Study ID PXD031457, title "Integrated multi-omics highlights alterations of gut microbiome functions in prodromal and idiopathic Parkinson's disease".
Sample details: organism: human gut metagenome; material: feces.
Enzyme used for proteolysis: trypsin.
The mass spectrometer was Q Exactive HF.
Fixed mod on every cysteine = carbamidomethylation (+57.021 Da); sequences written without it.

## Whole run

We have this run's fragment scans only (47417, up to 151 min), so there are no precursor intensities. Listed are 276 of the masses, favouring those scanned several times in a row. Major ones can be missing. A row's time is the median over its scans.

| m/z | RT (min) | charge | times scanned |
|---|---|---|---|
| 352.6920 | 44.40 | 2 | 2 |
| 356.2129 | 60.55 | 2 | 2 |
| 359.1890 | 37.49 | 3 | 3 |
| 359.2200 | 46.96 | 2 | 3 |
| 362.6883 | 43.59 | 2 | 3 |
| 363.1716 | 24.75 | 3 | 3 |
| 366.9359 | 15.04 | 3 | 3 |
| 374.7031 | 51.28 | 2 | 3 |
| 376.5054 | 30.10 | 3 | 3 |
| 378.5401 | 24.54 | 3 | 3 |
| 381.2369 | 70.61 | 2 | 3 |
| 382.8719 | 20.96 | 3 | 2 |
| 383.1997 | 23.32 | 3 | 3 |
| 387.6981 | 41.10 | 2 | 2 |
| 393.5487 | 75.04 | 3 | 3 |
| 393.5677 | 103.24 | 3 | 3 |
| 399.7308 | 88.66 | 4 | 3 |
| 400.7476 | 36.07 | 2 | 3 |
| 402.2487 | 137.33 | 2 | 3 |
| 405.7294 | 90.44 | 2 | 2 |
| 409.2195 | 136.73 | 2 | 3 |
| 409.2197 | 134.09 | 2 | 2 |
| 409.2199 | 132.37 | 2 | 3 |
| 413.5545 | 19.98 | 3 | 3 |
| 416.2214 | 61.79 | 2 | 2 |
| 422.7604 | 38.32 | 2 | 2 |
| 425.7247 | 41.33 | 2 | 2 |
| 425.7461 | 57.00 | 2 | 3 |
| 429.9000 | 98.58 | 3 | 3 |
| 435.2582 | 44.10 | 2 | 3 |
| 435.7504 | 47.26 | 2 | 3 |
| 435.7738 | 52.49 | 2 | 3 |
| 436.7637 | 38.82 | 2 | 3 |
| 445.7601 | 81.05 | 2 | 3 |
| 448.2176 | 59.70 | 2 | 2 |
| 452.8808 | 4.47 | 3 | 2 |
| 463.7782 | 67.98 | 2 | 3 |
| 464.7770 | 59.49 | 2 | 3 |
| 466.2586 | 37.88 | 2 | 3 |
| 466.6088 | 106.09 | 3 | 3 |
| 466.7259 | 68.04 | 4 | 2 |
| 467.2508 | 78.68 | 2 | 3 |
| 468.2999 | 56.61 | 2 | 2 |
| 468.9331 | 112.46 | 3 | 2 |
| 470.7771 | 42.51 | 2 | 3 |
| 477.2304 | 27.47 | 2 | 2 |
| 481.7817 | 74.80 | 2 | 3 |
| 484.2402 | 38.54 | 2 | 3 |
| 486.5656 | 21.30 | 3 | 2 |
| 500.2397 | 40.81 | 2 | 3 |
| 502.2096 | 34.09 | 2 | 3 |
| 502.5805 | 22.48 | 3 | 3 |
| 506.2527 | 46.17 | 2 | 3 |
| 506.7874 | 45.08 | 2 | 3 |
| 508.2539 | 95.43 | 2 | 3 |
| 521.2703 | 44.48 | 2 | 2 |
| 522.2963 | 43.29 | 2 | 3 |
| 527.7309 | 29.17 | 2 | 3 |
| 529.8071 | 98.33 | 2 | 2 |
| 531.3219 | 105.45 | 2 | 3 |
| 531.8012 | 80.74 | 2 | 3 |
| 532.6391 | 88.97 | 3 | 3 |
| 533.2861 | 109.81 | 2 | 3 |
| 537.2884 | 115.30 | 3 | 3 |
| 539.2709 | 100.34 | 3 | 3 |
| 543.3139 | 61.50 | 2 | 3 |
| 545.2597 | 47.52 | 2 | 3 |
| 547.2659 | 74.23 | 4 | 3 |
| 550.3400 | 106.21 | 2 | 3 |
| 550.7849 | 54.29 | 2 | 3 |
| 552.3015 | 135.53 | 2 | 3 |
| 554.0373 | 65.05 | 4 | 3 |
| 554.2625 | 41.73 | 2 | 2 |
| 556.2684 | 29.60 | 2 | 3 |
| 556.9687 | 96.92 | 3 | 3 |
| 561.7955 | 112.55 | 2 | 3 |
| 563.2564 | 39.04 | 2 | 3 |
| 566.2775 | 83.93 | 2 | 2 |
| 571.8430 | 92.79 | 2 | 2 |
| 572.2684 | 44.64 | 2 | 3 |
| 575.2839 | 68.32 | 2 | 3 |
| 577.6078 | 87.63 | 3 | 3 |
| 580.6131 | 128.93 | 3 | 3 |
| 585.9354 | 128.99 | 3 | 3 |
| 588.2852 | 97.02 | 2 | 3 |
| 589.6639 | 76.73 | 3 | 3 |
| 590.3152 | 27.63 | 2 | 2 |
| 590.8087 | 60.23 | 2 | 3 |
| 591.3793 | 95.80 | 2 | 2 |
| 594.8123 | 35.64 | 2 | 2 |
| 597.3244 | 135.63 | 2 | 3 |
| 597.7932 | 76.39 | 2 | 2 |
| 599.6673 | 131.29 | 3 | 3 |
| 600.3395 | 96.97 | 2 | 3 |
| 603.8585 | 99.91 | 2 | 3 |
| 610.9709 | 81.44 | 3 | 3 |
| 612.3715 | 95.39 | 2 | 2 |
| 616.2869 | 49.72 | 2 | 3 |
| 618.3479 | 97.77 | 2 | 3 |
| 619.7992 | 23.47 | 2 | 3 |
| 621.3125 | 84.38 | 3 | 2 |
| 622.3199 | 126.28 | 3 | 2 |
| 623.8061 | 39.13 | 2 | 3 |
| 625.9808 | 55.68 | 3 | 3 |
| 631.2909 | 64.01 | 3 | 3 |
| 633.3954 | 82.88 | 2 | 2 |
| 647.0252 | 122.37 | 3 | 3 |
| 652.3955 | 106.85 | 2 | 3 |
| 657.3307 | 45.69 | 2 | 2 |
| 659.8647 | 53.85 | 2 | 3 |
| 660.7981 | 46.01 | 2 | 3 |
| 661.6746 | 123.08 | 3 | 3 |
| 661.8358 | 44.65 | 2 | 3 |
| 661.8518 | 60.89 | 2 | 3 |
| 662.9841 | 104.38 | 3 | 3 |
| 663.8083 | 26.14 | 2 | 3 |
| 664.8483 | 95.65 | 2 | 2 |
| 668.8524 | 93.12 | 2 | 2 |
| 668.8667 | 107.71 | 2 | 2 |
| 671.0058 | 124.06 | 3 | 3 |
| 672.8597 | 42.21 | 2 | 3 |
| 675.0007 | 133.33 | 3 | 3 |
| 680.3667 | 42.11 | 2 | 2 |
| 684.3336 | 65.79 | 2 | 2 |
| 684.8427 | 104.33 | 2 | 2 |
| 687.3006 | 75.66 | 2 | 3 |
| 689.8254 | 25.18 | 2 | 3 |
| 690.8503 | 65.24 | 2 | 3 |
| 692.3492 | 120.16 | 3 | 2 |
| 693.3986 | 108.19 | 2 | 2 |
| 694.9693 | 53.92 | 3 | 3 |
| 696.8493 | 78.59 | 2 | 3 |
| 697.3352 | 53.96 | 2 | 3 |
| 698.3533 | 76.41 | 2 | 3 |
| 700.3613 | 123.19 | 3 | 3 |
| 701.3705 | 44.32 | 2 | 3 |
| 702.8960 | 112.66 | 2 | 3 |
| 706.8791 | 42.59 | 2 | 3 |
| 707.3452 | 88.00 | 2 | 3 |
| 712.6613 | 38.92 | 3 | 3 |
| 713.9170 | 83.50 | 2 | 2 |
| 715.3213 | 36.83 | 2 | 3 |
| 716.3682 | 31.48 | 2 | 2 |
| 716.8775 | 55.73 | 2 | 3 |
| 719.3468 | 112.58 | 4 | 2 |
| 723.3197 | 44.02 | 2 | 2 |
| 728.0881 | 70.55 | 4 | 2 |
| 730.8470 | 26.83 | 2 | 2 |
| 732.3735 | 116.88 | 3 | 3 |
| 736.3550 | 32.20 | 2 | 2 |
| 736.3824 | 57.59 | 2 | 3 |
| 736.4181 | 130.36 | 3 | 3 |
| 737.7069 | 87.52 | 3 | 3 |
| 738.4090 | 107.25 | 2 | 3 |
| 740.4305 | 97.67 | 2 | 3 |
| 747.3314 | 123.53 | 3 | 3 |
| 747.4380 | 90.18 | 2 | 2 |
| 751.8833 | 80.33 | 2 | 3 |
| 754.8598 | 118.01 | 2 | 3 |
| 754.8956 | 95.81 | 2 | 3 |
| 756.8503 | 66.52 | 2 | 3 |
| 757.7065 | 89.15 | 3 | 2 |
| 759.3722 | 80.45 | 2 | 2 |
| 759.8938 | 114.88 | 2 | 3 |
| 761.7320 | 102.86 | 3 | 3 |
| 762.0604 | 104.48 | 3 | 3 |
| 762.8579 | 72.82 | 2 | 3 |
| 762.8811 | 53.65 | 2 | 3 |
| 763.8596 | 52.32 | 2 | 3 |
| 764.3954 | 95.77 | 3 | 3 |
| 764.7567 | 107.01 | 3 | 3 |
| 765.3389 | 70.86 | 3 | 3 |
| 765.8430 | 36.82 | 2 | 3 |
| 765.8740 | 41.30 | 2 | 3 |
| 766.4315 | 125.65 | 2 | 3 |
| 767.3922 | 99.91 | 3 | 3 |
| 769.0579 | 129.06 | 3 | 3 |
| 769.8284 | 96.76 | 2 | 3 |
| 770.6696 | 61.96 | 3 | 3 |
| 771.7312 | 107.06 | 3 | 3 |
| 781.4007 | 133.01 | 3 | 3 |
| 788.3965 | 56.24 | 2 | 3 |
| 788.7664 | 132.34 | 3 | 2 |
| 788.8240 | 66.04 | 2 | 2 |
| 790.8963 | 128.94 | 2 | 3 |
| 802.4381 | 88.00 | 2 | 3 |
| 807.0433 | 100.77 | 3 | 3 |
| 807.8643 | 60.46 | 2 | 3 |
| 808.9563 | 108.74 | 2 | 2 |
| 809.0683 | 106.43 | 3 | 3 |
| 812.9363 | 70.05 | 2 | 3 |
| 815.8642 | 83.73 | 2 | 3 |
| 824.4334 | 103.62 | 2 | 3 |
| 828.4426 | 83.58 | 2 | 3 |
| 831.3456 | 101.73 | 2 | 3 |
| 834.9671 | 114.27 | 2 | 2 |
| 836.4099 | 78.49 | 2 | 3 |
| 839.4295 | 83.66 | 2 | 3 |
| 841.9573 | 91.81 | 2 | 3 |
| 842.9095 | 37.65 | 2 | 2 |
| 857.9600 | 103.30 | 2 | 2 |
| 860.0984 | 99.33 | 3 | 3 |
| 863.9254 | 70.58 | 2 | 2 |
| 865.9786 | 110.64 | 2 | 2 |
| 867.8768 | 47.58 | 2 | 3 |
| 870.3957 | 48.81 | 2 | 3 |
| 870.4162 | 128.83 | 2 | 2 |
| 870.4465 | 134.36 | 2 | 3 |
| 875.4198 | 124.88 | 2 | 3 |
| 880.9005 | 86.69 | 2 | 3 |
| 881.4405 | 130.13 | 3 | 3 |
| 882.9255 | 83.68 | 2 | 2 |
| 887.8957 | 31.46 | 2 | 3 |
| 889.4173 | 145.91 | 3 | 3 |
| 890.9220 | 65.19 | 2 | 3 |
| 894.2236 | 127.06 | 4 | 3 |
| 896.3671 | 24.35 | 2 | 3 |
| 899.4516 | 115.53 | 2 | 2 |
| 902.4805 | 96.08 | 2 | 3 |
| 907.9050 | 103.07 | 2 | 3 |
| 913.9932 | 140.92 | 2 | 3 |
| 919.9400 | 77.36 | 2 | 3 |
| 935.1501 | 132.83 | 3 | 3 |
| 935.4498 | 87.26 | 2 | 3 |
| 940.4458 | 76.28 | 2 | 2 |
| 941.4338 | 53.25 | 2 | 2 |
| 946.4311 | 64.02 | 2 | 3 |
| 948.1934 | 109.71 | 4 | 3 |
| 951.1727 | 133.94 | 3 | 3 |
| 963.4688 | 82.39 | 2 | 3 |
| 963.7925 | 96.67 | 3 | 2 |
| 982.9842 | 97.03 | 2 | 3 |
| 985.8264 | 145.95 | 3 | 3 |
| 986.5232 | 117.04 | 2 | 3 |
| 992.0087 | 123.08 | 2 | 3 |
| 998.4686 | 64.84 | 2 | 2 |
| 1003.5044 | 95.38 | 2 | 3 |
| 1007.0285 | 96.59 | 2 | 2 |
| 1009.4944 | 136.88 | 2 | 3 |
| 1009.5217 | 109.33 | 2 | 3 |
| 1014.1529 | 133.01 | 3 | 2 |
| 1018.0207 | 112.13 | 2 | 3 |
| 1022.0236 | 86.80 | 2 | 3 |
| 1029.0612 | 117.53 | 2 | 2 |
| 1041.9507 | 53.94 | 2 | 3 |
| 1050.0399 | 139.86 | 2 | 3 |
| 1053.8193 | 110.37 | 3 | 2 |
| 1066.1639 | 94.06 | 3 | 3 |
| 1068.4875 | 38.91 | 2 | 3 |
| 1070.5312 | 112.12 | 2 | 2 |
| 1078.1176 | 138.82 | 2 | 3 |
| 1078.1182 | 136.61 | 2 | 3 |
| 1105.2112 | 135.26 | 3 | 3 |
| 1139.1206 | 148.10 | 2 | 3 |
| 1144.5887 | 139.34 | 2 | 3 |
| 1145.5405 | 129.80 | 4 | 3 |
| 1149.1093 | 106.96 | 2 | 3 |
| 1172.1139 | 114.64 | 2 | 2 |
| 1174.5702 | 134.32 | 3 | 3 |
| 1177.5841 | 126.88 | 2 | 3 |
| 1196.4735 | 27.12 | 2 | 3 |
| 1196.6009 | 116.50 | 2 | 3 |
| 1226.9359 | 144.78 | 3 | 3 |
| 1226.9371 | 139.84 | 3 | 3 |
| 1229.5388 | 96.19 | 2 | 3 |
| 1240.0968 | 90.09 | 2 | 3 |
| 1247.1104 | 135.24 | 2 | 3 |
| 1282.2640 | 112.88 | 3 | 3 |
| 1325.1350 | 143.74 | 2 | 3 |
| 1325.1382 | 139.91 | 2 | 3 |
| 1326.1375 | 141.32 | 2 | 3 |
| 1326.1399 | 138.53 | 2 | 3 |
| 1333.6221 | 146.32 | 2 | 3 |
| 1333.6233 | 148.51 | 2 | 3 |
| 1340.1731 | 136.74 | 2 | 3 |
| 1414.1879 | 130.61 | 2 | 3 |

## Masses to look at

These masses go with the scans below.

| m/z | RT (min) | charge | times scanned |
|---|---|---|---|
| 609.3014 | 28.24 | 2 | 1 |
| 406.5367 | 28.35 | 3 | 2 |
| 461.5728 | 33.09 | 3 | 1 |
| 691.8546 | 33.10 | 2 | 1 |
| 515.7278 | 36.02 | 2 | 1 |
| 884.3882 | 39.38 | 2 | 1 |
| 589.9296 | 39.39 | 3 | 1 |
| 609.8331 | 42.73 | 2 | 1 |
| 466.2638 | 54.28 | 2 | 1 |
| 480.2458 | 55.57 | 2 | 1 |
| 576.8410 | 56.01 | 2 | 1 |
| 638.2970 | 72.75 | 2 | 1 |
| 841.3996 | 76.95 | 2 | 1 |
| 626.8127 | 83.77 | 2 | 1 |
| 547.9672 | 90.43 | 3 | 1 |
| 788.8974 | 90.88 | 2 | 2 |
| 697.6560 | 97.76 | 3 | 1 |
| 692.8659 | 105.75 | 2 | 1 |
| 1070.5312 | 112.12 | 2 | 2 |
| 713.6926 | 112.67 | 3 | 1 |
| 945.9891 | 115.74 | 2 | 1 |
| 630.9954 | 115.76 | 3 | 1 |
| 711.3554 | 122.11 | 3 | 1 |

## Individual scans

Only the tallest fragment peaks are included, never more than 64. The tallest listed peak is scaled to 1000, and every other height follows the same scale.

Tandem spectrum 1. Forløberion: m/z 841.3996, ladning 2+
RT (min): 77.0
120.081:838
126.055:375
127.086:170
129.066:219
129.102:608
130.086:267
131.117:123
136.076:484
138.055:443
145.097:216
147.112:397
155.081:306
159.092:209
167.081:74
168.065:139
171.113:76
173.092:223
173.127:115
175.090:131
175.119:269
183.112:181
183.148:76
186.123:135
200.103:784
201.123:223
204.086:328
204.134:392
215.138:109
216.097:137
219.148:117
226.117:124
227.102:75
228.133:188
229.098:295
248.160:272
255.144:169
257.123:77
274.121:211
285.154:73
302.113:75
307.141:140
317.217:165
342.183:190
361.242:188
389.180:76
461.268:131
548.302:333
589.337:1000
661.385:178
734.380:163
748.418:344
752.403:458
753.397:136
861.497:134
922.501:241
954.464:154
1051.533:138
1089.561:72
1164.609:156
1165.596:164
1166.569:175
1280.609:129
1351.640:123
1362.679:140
Interpretation: GAAMANDEGIYPMITK (near certain, 99%)
Fragment annotation:
b2: 129.066
y1-H2O: 129.102
y1-NH3: 130.086
Y immonium: 136.076
y1: 147.112
b3: 200.103
y2: 248.160
internal AAM: 274.121
internal PMI: 342.183
y3: 361.242
y5: 589.337
y6-H2O: 734.380
y6: 752.403
y8: 922.501
y9: 1051.533
y10: 1166.569
y11: 1280.609
y12: 1351.640

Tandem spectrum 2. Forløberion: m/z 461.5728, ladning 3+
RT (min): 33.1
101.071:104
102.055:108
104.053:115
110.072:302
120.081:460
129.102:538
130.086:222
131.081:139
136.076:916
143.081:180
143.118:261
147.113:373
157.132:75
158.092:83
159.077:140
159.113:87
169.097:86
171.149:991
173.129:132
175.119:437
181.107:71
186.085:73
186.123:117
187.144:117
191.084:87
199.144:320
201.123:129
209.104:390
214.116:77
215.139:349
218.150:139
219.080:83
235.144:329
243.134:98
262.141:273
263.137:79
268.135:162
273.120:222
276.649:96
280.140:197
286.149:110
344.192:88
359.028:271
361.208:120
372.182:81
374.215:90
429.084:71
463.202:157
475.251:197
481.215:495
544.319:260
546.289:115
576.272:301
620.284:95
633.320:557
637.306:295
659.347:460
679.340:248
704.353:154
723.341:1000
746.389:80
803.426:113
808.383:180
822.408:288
Interpretation: AHASNVGISGNVEK (near certain, 99%)
Fragment annotation:
E immonium: 102.055
H immonium: 110.072
y1-H2O: 129.102
y1-NH3: 130.086
y1: 147.113
a2: 181.107
b2: 209.104
internal ASN: 273.120
b3: 280.140
b5-H2O: 463.202
b5: 481.215
y5: 546.289
b7-NH3: 620.284
y6: 633.320
b7: 637.306
y8: 803.426

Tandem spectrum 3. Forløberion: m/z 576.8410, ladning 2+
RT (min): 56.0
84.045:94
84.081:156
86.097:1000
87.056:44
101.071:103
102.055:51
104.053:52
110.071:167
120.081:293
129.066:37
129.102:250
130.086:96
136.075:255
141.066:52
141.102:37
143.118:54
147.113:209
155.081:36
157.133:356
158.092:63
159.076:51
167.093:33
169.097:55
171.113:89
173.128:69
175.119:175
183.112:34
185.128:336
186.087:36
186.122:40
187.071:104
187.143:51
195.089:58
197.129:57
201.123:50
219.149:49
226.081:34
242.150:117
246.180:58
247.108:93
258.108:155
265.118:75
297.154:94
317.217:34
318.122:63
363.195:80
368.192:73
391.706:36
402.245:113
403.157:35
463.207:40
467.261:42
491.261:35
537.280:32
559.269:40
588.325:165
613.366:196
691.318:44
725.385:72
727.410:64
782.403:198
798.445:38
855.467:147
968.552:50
Interpretation: IALGANPAQAVK (near certain, 99%)
Fragment annotation:
Q-NH3 immonium: 84.045
K-NH3 immonium: 84.081
L/I immonium: 86.097
N immonium: 87.056
Q immonium: 101.071
y1-H2O: 129.102
y1-NH3: 130.086
y1: 147.113
a2: 157.133
b2: 185.128
internal ALG: 242.150
y2: 246.180
internal PAQ: 297.154
y3: 317.217
internal PAQA: 368.192
internal PAQAV: 467.261
y6: 613.366
y7: 727.410
y8: 798.445
y9: 855.467
y10: 968.552

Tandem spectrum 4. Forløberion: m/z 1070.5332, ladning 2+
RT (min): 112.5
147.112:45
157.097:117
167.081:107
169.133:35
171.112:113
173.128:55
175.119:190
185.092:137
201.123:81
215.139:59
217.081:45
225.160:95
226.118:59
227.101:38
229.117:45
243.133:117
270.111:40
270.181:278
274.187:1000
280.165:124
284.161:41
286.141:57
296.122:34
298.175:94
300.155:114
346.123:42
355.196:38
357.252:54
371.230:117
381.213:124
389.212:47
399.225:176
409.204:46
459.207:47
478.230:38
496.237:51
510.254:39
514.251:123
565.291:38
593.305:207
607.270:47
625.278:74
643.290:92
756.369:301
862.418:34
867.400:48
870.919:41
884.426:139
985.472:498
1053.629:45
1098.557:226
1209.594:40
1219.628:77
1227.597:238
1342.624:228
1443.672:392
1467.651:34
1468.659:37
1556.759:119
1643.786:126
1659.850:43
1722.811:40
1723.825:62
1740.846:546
Interpretation: VGLEPSLTDEITQYGFDVR isolated at M+1 (near certain, 99%)
Fragment annotation:
b2: 157.097
internal PS-H2O: 167.081
internal GL: 171.112
internal SL-CO: 173.128
y1: 175.119
internal PS: 185.092
internal SL: 201.123
internal LT: 215.139
internal TD: 217.081
internal EP: 227.101
internal LE: 243.133
b3: 270.181
y2: 274.187
internal PSL-H2O: 280.165
internal PSL: 298.175
internal GLE: 300.155
internal TDE: 346.123
a4: 371.230
b4-H2O: 381.213
y3: 389.212
b4: 399.225
internal LTDE: 459.207
internal PSLTD: 514.251
b6-H2O: 565.291
y5: 593.305
internal PSLTDE: 643.290
y6: 756.369
y15-NH3^2+: 862.418
y7-NH3: 867.400
y15^2+: 870.919
y7: 884.426
y8: 985.472
y9: 1098.557
y10-H2O: 1209.594
y10: 1227.597
y11: 1342.624
y12: 1443.672
y13: 1556.759
y14: 1643.786
y15-NH3: 1723.825
y15: 1740.846

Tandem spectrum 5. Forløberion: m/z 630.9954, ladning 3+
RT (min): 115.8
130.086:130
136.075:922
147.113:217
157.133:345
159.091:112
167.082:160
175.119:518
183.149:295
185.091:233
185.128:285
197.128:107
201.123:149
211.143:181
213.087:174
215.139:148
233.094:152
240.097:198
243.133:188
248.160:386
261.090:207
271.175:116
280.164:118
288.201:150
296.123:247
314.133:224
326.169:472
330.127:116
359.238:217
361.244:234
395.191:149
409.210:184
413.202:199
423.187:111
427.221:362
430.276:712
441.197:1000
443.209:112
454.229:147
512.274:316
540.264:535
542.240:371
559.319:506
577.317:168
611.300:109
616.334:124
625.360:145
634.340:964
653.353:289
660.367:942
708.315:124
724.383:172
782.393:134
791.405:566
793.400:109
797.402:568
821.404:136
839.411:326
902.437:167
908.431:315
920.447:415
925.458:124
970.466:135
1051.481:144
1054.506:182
Interpretation: LAPLDDVLEQYGSELTK (near certain, 99%)
Fragment annotation:
y1-NH3: 130.086
Y immonium: 136.075
y1: 147.113
a2: 157.133
b2: 185.128
y2: 248.160
internal PLD: 326.169
internal DDV: 330.127
y3: 361.244
internal PLDD: 441.197
internal LDDV: 443.209
y8-H2O^2+: 454.229
internal PLDDV: 540.264
y5: 577.317
y6-H2O: 616.334
y6: 634.340
internal PLDDVL: 653.353
b7: 724.383
y7: 797.402
y8-NH3: 908.431
y8: 925.458
y9: 1054.506

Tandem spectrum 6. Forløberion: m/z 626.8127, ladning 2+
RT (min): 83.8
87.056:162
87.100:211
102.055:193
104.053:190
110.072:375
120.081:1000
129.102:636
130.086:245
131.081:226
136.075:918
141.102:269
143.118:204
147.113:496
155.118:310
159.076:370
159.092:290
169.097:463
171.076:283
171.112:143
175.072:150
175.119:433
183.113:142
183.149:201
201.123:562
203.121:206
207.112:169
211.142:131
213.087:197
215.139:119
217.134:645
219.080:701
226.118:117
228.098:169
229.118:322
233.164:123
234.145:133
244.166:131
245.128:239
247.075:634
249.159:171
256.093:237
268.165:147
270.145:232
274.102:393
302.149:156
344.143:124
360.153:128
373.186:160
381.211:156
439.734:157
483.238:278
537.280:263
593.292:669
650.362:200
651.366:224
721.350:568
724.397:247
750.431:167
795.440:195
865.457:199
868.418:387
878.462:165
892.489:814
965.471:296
Interpretation: SSLPFGAPDFSK (near certain, 98%)
Fragment annotation:
F immonium: 120.081
y1-H2O: 129.102
y1-NH3: 130.086
y1: 147.113
b2: 175.072
internal GAP: 226.118
y2: 234.145
b3-H2O: 270.145
internal PFG: 302.149
internal PDF: 360.153
internal PFGA: 373.186
y3: 381.211
y9^2+: 483.238
y5: 593.292
y7: 721.350
y8: 868.418
y9: 965.471

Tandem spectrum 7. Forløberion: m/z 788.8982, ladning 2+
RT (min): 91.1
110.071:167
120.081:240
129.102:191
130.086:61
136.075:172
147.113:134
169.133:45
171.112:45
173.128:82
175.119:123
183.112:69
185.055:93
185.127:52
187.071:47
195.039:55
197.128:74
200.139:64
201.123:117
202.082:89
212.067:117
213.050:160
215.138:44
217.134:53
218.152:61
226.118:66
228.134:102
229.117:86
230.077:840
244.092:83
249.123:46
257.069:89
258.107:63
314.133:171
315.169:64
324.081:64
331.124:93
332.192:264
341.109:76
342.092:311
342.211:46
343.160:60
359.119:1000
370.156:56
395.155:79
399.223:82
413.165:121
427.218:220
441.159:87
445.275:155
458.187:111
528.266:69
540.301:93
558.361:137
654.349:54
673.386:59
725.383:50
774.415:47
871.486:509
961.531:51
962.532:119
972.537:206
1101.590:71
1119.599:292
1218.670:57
Interpretation: DNEVFTPTDLINAK (near certain, 99%)
Fragment annotation:
F immonium: 120.081
y1-H2O: 129.102
y1-NH3: 130.086
y1: 147.113
y2-H2O: 200.139
y2-NH3: 201.123
a2: 202.082
b2-H2O: 212.067
b2-NH3: 213.050
y2: 218.152
internal IN: 228.134
internal EV: 229.117
b2: 230.077
internal NE: 244.092
internal FT: 249.123
internal PTD: 314.133
y3-NH3: 315.169
a3: 331.124
y3: 332.192
b3-H2O: 341.109
b3-NH3: 342.092
internal NEV: 343.160
b3: 359.119
internal PTDL: 427.218
b4-NH3: 441.159
y4: 445.275
b4: 458.187
internal PTDLI: 540.301
y5: 558.361
y6: 673.386
y8: 871.486
y9: 972.537
y10-H2O: 1101.590
y10: 1119.599
y11: 1218.670

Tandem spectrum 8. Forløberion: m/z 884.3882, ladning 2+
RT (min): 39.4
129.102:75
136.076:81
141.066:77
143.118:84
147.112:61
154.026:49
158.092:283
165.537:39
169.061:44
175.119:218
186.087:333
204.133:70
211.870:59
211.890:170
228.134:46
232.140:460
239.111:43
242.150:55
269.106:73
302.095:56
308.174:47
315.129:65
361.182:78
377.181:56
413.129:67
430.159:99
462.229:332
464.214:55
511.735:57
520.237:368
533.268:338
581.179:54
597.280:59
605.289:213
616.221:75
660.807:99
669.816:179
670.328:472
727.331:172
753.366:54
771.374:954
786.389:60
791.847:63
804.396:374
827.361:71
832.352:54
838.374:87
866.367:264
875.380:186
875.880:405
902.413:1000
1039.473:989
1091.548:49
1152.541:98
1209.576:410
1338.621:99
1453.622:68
Interpretation: NAEDEGLHMTHATEGR (near certain, 99%)
Fragment annotation:
a2: 158.092
b2-NH3: 169.061
y1: 175.119
b2: 186.087
y2: 232.140
internal TH: 239.111
internal HM: 269.106
internal DEG: 302.095
internal GLH: 308.174
b3: 315.129
y3: 361.182
b4-NH3: 413.129
b4: 430.159
y4: 462.229
y9^2+: 520.237
y5: 533.268
y11^2+: 605.289
b6: 616.221
y12-H2O^2+: 660.807
y12^2+: 669.816
y6: 670.328
y13^2+: 727.331
y7-H2O: 753.366
y7: 771.374
y14^2+: 791.847
y15^2+: 827.361
b8: 866.367
precursor-H2O^2+: 875.380
precursor-NH3^2+: 875.880
y8: 902.413
y9: 1039.473
y10: 1152.541
y11: 1209.576
y12: 1338.621

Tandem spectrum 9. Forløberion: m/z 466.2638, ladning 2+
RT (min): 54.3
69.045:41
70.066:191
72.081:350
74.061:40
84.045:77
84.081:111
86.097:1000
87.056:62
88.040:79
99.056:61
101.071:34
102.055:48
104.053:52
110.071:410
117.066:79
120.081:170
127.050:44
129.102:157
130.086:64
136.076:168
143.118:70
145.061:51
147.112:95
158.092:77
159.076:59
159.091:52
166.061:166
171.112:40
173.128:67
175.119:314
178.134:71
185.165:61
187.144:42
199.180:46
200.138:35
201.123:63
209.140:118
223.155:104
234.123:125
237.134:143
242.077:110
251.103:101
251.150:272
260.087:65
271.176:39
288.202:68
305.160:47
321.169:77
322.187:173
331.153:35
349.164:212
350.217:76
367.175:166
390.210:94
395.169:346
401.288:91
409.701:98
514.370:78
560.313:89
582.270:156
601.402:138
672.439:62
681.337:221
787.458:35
Interpretation: GSDASILLR (near certain, 99%)
Fragment annotation:
L/I immonium: 86.097
D immonium: 88.040
a2: 117.066
b2-H2O: 127.050
b2: 145.061
y1-NH3: 158.092
y1: 175.119
b3-H2O: 242.077
b3: 260.087
y2-NH3: 271.176
y2: 288.202
y3: 401.288
y4: 514.370
y5: 601.402
y6: 672.439

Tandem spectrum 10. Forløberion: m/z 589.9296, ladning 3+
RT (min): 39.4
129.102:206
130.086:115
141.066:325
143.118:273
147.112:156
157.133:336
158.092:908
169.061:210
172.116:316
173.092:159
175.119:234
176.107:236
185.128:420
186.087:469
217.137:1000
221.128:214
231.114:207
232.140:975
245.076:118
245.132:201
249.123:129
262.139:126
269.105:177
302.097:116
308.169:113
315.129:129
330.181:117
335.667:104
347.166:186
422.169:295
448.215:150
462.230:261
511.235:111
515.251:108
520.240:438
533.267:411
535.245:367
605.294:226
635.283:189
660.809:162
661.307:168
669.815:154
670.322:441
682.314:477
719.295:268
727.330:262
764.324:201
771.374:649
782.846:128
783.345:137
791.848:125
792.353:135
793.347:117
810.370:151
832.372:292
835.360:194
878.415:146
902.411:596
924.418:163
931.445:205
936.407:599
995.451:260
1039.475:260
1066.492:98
Same neutral mass as scan 8, in a different charge state and at about the same time. The peaks in common include that scan's y7, y8, y9, y9^2+, y11^2+, y12^2+, y13^2+ and y14^2+.
Interpretation: NAEDEGLHMTHATEGR (near certain, 99%)
Fragment annotation:
a2: 158.092
b2-NH3: 169.061
internal AT: 173.092
y1: 175.119
b2: 186.087
y2: 232.140
internal ED: 245.076
internal HM: 269.105
internal DEG: 302.097
internal GLH: 308.169
b3: 315.129
y6^2+: 335.667
y4: 462.230
y9-H2O^2+: 511.235
y5-H2O: 515.251
y9^2+: 520.240
y5: 533.267
y11^2+: 605.294
y12-H2O^2+: 660.809
y12-NH3^2+: 661.307
y12^2+: 669.815
y6: 670.322
y13^2+: 727.330
y7: 771.374
y14-H2O^2+: 782.846
y14-H2O^2+ isotope: 783.345
y14^2+: 791.848
y14^2+ isotope: 792.353
y8: 902.411
y9: 1039.475

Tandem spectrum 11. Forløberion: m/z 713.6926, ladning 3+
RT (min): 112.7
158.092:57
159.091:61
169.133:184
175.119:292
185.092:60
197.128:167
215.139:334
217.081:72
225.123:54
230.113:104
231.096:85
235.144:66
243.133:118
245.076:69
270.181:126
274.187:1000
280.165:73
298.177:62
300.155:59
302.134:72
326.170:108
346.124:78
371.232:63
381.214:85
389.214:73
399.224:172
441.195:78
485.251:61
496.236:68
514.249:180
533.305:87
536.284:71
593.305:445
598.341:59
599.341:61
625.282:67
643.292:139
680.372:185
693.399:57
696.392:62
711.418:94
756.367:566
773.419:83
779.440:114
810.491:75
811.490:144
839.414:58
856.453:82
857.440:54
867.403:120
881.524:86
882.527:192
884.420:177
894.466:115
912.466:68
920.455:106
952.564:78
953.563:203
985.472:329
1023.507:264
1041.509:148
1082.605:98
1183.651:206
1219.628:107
Interpretation: VGLEPSLTDEITQYGFDVR (near certain, 99%)
Fragment annotation:
y1-NH3: 158.092
y1: 175.119
internal PS: 185.092
internal LT-H2O: 197.128
internal LT: 215.139
internal TD: 217.081
internal TQ: 230.113
internal DE: 245.076
b3: 270.181
y2: 274.187
internal PSL-H2O: 280.165
internal PSL: 298.177
internal GLE: 300.155
internal TDE: 346.124
b4-H2O: 381.214
y3: 389.214
b4: 399.224
internal PSLTD: 514.249
y4: 536.284
y5: 593.305
internal PSLTDE: 643.292
b7: 696.392
y6: 756.367
y7-NH3: 867.403
y7: 884.420
b9: 912.466
y8: 985.472
b10-H2O: 1023.507
b10: 1041.509
Probable co-eluting peptide: EITEAAVLLFYR/2 at m/z 712.89, with b2 243.133, y3 485.251, y5 711.418, y6 810.491, y7 881.524, y8 952.564

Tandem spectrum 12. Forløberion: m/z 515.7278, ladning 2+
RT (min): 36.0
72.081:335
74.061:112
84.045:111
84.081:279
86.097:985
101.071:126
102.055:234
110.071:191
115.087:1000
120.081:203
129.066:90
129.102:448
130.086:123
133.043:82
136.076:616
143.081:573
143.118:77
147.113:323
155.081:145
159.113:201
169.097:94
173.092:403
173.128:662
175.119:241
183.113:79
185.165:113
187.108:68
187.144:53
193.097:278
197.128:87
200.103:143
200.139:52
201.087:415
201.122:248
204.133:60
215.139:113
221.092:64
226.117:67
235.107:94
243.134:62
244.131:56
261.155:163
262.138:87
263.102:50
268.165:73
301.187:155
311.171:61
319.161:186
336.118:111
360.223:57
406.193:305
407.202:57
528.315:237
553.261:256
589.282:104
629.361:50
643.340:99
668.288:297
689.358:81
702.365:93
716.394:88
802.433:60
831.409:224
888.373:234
Interpretation: AAGYDFSGDK (near certain, 99%)
Fragment annotation:
K-NH3 immonium: 84.081
a2: 115.087
F immonium: 120.081
y1-H2O: 129.102
y1-NH3: 130.086
Y immonium: 136.076
b2: 143.081
y1: 147.113
b3: 200.103
y2-H2O: 244.131
y2: 262.138
y3: 319.161
internal GYD: 336.118
y4: 406.193
y5: 553.261
y6: 668.288
y8: 888.373

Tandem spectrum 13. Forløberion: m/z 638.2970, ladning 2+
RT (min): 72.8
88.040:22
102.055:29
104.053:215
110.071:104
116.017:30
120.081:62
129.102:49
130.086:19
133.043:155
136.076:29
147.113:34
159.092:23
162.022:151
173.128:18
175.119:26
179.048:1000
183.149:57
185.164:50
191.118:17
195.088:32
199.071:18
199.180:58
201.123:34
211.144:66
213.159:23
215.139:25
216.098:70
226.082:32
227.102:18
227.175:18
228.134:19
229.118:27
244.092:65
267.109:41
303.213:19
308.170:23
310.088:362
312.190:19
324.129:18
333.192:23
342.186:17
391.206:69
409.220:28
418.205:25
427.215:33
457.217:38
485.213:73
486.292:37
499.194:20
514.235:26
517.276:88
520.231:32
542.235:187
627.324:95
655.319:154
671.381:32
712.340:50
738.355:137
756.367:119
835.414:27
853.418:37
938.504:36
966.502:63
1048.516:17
Interpretation: AFEHGITPIMC (near certain, 99%)
Fragment annotation:
E immonium: 102.055
M immonium: 104.053
H immonium: 110.071
F immonium: 120.081
C(cam) immonium: 133.043
y1: 179.048
internal PI-CO: 183.149
a2: 191.118
internal HG: 195.088
internal PI: 211.144
internal IT: 215.139
internal EH: 267.109
internal HGI: 308.170
y2: 310.088
internal ITP: 312.190
internal EHG: 324.129
internal PIM: 342.186
internal HGIT: 409.220
b8-H2O^2+: 418.205
b8^2+: 427.215
a4: 457.217
b4: 485.213
b5: 542.235
a6: 627.324
b6: 655.319
b7-H2O: 738.355
b7: 756.367
b8-H2O: 835.414
b8: 853.418
a9: 938.504
b9: 966.502

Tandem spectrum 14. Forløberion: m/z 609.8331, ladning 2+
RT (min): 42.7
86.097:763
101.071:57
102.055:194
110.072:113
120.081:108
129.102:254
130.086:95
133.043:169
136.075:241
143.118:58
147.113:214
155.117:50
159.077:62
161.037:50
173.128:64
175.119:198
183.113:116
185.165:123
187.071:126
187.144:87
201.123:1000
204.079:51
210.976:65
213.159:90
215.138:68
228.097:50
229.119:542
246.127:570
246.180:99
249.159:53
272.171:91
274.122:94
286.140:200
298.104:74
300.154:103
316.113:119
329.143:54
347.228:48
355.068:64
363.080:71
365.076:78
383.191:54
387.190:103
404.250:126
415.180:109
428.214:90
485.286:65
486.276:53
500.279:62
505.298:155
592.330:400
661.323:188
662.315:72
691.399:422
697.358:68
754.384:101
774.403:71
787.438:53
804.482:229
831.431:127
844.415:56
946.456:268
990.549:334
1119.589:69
Interpretation: VEGEIVSTGTVK (near certain, 99%)
Fragment annotation:
L/I immonium: 86.097
E immonium: 102.055
y1-H2O: 129.102
y1-NH3: 130.086
y1: 147.113
internal TG: 159.077
internal IV-CO: 185.165
internal EG: 187.071
a2: 201.123
internal IV: 213.159
b2: 229.119
y2: 246.180
b3: 286.140
internal EGE-H2O: 298.104
internal GEI: 300.154
internal EGE: 316.113
y3: 347.228
a4: 387.190
y4: 404.250
b4: 415.180
y5: 505.298
y6: 592.330
y7: 691.399
y8: 804.482
y10: 990.549
y11: 1119.589

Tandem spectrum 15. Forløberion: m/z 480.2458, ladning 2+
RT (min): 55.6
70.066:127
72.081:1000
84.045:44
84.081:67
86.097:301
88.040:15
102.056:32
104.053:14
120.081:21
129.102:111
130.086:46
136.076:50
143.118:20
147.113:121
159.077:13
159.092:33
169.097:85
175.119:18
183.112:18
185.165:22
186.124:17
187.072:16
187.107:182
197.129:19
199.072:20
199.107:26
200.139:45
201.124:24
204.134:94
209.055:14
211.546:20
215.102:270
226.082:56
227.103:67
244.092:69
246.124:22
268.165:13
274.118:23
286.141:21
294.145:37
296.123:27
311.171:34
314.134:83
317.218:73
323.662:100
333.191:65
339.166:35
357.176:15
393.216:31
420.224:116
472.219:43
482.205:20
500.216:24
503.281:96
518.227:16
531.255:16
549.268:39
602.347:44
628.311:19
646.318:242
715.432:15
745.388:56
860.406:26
Interpretation: VN(deam)VPESWK (near certain, 99%)
Fragment annotation:
P immonium: 70.066
V immonium: 72.081
E-H2O immonium: 84.045
K-NH3 immonium: 84.081
E immonium: 102.056
y1-H2O: 129.102
y1-NH3: 130.086
y1: 147.113
W immonium: 159.092
a2: 187.107
internal VP: 197.129
internal PE-CO: 199.107
b2: 215.102
internal PE: 227.103
internal SW-CO: 246.124
internal SW: 274.118
internal PES-H2O: 296.123
internal PES: 314.134
y5^2+: 323.662
y2: 333.191
b4-H2O: 393.216
y3: 420.224
internal PESW: 500.216
y4-H2O: 531.255
y4: 549.268
y5-H2O: 628.311
y5: 646.318
y6: 745.388
y7: 860.406

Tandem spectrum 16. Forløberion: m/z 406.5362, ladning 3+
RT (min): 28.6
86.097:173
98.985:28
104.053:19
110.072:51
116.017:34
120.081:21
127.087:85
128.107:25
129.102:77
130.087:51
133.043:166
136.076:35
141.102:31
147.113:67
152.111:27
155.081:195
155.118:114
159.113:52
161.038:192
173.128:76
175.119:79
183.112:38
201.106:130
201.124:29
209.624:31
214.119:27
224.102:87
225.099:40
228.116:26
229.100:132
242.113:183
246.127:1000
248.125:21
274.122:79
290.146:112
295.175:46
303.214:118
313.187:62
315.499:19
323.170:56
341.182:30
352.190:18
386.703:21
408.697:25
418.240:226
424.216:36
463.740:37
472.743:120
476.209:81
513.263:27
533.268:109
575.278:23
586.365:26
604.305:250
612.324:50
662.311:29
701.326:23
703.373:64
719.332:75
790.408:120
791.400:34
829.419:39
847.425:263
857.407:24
Interpretation: CIPGSVADDRK (near certain, 99%)
Fragment annotation:
L/I immonium: 86.097
internal PG-CO: 127.087
y1-H2O: 129.102
y1-NH3: 130.087
a1: 133.043
y1: 147.113
y2^2+: 152.111
internal PG: 155.081
y3^2+: 209.624
internal PGS-H2O: 224.102
internal PGS: 242.113
a2: 246.127
b2: 274.122
y2: 303.214
y9^3+: 315.499
internal PGSV: 341.182
y6^2+: 352.190
y7-H2O^2+: 386.703
y3: 418.240
y8^2+: 424.216
y9-H2O^2+: 463.740
y9^2+: 472.743
y4: 533.268
y5: 604.305
y6: 703.373
y7: 790.408
y8-H2O: 829.419
y8: 847.425

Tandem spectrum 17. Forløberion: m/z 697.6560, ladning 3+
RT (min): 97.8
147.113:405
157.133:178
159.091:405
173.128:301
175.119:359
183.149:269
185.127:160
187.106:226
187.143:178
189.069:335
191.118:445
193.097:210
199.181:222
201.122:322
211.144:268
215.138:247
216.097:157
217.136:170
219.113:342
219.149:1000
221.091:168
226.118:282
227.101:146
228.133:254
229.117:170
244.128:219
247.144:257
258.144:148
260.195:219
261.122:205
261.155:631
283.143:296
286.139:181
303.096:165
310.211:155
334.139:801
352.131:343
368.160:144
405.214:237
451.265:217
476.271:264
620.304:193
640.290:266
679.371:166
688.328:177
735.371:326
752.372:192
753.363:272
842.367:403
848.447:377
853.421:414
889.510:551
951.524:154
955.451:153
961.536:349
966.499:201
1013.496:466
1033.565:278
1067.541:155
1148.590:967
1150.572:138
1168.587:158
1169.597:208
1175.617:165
Interpretation: MGYFVDLDHPYITYDNK (near certain, 99%)
Fragment annotation:
y1: 147.113
b2: 189.069
y2-NH3: 244.128
y4-H2O^2+: 261.122
y2: 261.155
b3: 352.131
y5: 640.290
y6-H2O: 735.371
y6: 753.363
y8: 1013.496
y9: 1150.572

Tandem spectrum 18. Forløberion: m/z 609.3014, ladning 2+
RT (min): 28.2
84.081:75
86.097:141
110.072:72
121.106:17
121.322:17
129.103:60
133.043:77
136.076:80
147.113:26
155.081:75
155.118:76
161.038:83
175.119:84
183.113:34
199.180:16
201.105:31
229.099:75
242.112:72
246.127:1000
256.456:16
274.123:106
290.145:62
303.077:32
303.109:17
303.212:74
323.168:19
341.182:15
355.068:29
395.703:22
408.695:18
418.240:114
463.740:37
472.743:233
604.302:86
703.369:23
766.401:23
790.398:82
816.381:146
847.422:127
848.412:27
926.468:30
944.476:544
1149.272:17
The same neutral mass as scan 16, in a different charge state and at about the same time. The peaks in common include that scan's y1, y2, y3, y5, y6, y7, y8 and y9^2+.
Interpretation: CIPGSVADDRK (near certain, 99%)
Fragment annotation:
K-NH3 immonium: 84.081
L/I immonium: 86.097
y1-H2O: 129.103
a1: 133.043
y1: 147.113
internal PG: 155.081
internal PGS: 242.112
a2: 246.127
b2: 274.123
y2: 303.212
internal PGSV: 341.182
y7^2+: 395.703
y3: 418.240
y9-H2O^2+: 463.740
y9^2+: 472.743
y5: 604.302
y6: 703.369
y7: 790.398
y8: 847.422
y9-H2O: 926.468
y9: 944.476

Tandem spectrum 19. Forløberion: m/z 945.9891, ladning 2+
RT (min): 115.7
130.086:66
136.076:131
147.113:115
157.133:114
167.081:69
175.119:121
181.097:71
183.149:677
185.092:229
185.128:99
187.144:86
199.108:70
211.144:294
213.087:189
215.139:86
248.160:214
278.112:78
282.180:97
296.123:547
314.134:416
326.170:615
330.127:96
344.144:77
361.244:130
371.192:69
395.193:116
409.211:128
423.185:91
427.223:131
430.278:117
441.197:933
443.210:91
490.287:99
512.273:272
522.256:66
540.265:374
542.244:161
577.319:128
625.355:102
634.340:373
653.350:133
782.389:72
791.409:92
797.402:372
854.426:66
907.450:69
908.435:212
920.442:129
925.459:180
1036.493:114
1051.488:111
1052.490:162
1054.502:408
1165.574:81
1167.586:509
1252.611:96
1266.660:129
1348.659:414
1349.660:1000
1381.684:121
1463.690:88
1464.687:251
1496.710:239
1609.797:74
Same neutral mass as scan 5, at another charge and at about the same time. Recurring here: scan 5's y1, y2, y3, y5, y6, y7, y8 and y9.
Interpretation: LAPLDDVLEQYGSELTK (near certain, 99%)
Fragment annotation:
y1-NH3: 130.086
Y immonium: 136.076
y1: 147.113
a2: 157.133
b2: 185.128
y2: 248.160
b3: 282.180
internal PLD: 326.170
internal DDV: 330.127
internal LDD: 344.144
y3: 361.244
internal LEQ: 371.192
internal PLDD: 441.197
internal LDDV: 443.210
y4: 490.287
internal PLDDV: 540.265
y5: 577.319
y6: 634.340
internal PLDDVL: 653.350
y7: 797.402
y8-H2O: 907.450
y8-NH3: 908.435
y8: 925.459
y9-H2O: 1036.493
y9: 1054.502
y10: 1167.586
y11: 1266.660
y12: 1381.684
y13: 1496.710
y14: 1609.797
Probable co-eluting peptide: DPTLDPSLMEMTEAALR/2 at m/z 945.45, with y1 175.119, b2 213.087, b3 314.134, y4 430.278, b5 542.244, y7 791.409, y9 1051.488, y12 1348.659, y13 1463.690

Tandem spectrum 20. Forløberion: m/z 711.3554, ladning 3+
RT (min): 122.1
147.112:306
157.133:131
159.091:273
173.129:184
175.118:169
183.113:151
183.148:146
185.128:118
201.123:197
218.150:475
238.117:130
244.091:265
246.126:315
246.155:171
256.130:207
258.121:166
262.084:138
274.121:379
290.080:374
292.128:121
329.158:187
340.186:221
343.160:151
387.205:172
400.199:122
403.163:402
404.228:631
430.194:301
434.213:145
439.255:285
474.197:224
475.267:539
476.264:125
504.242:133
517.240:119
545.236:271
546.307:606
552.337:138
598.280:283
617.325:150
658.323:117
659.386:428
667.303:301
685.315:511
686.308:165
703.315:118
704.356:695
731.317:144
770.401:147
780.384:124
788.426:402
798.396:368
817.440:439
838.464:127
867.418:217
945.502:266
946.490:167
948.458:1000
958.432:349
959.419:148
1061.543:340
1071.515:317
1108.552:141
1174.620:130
Interpretation: DKDAPASICLICEIAAWAK (near certain, 99%)
Fragment annotation:
y1: 147.112
internal IA-CO: 157.133
W immonium: 159.091
internal IA: 185.128
y2-NH3: 201.123
y2: 218.150
internal PAS-H2O: 238.117
internal IC-CO: 246.126
internal PAS: 256.130
internal AW: 258.121
internal CE-CO: 262.084
internal IC: 274.121
internal CE: 290.080
internal AAW: 329.158
b7^2+: 343.160
y3-NH3: 387.205
internal AAWA: 400.199
internal ICE: 403.163
y3: 404.228
b4: 430.194
internal CEIA: 474.197
y4: 475.267
y5: 546.307
b6: 598.280
y6: 659.386
b7-H2O: 667.303
b7: 685.315
a8: 770.401
b8-H2O: 780.384
y7: 788.426
b8: 798.396
y8: 948.458
b9: 958.432
y9: 1061.543
b10: 1071.515
y10: 1174.620

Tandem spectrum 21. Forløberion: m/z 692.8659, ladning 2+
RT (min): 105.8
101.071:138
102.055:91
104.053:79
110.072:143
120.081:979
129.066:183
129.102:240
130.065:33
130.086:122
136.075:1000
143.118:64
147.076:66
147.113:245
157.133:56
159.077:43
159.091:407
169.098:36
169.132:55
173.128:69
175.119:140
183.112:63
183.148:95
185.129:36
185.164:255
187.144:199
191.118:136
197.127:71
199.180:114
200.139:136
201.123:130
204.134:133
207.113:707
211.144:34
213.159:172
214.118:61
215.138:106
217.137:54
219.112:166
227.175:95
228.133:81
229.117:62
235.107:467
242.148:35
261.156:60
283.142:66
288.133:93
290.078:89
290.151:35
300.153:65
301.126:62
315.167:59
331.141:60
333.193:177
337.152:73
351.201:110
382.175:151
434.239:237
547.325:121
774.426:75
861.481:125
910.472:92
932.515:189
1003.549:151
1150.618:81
Interpretation: AYFAASNLLTWK (near certain, 99%)
Fragment annotation:
F immonium: 120.081
y1-H2O: 129.102
y1-NH3: 130.086
Y immonium: 136.075
y1: 147.113
internal AS: 159.077
W immonium: 159.091
internal LT-CO: 187.144
internal FA-CO: 191.118
internal LT-H2O: 197.127
internal LL-CO: 199.180
internal NL-CO: 200.139
a2: 207.113
internal LT: 215.138
internal FA: 219.112
internal LL: 227.175
internal NL: 228.133
b2: 235.107
internal TW: 288.133
internal FAA: 290.151
internal SNL: 315.167
y2: 333.193
b3: 382.175
y3: 434.239
y4: 547.325
y7: 861.481
y8: 932.515
y9: 1003.549
y10: 1150.618

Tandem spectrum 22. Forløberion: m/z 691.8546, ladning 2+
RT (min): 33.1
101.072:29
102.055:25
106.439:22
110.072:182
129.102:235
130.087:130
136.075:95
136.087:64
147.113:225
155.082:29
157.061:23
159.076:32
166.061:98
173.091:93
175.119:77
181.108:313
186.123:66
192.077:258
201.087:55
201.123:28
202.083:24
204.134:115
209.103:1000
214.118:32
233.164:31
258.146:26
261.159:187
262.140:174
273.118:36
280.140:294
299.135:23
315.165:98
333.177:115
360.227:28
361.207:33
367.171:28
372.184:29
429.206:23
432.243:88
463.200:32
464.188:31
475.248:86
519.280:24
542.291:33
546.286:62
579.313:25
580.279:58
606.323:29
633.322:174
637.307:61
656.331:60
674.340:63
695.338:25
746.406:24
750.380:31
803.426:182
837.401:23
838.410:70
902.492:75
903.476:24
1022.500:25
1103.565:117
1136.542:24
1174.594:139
Same neutral mass as scan 2, at another charge and at about the same time. The peaks in common include scan 2's b2, b3, b7, y1, y5, y6 and y8.
Interpretation: AHASNVGISGNVEK (near certain, 99%)
Fragment annotation:
E immonium: 102.055
H immonium: 110.072
y1-H2O: 129.102
y1-NH3: 130.087
y1: 147.113
internal AS: 159.076
a2: 181.108
internal NV-CO: 186.123
internal IS: 201.123
internal SN: 202.083
b2: 209.103
internal NV: 214.118
y2-H2O: 258.146
internal ASN: 273.118
b3: 280.140
internal GISG: 315.165
b4: 367.171
internal ASNV: 372.184
b5-H2O: 463.200
b5-NH3: 464.188
y5: 546.286
b6: 580.279
y6: 633.322
b7: 637.307
y13^2+: 656.331
y7: 746.406
b8: 750.380
y8: 803.426
y9: 902.492
y11: 1103.565
y12: 1174.594

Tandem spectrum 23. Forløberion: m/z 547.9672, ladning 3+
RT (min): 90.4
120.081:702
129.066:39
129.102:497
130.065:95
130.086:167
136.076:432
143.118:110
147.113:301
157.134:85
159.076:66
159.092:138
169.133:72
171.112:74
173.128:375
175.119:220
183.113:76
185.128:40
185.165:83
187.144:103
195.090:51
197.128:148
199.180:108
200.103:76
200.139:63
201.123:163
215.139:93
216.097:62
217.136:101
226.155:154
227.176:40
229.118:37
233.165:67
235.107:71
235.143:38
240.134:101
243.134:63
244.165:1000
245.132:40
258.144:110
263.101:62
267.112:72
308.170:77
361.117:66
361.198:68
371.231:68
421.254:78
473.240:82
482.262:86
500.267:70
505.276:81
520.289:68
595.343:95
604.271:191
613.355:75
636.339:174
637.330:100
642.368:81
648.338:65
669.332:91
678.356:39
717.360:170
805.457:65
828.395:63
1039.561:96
Interpretation: EKEILLAQIMNDPK (near certain, 99%)
Fragment annotation:
y1-H2O: 129.102
y1-NH3: 130.086
y1: 147.113
y2-H2O: 226.155
b2-H2O: 240.134
y2: 244.165
b2: 258.144
internal MND: 361.117
internal KEI: 371.231
y4: 473.240
b4-H2O: 482.262
b4: 500.267
b5-H2O: 595.343
y5: 604.271
b5: 613.355
y6: 717.360
y7-NH3: 828.395

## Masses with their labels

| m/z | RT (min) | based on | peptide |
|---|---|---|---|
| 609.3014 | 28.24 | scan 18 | CIPGSVADDRK |
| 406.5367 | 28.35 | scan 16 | CIPGSVADDRK |
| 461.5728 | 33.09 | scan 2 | AHASNVGISGNVEK |
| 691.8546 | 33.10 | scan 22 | AHASNVGISGNVEK |
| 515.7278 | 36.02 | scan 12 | AAGYDFSGDK |
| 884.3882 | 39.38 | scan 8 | NAEDEGLHMTHATEGR |
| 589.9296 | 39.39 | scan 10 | NAEDEGLHMTHATEGR |
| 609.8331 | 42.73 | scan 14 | VEGEIVSTGTVK |
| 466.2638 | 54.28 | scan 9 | GSDASILLR |
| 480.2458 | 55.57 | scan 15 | VN(deam)VPESWK |
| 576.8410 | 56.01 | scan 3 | IALGANPAQAVK |
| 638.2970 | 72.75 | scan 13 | AFEHGITPIMC |
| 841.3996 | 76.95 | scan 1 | GAAMANDEGIYPMITK |
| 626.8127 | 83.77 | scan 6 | SSLPFGAPDFSK |
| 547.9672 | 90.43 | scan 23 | EKEILLAQIMNDPK |
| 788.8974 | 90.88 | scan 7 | DNEVFTPTDLINAK |
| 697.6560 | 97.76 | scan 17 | MGYFVDLDHPYITYDNK |
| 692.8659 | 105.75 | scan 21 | AYFAASNLLTWK |
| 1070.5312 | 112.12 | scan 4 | VGLEPSLTDEITQYGFDVR isolated at M+1 |
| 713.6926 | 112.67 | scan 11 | VGLEPSLTDEITQYGFDVR |
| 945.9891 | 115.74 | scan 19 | LAPLDDVLEQYGSELTK |
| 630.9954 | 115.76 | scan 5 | LAPLDDVLEQYGSELTK |
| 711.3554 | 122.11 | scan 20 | DKDAPASICLICEIAAWAK |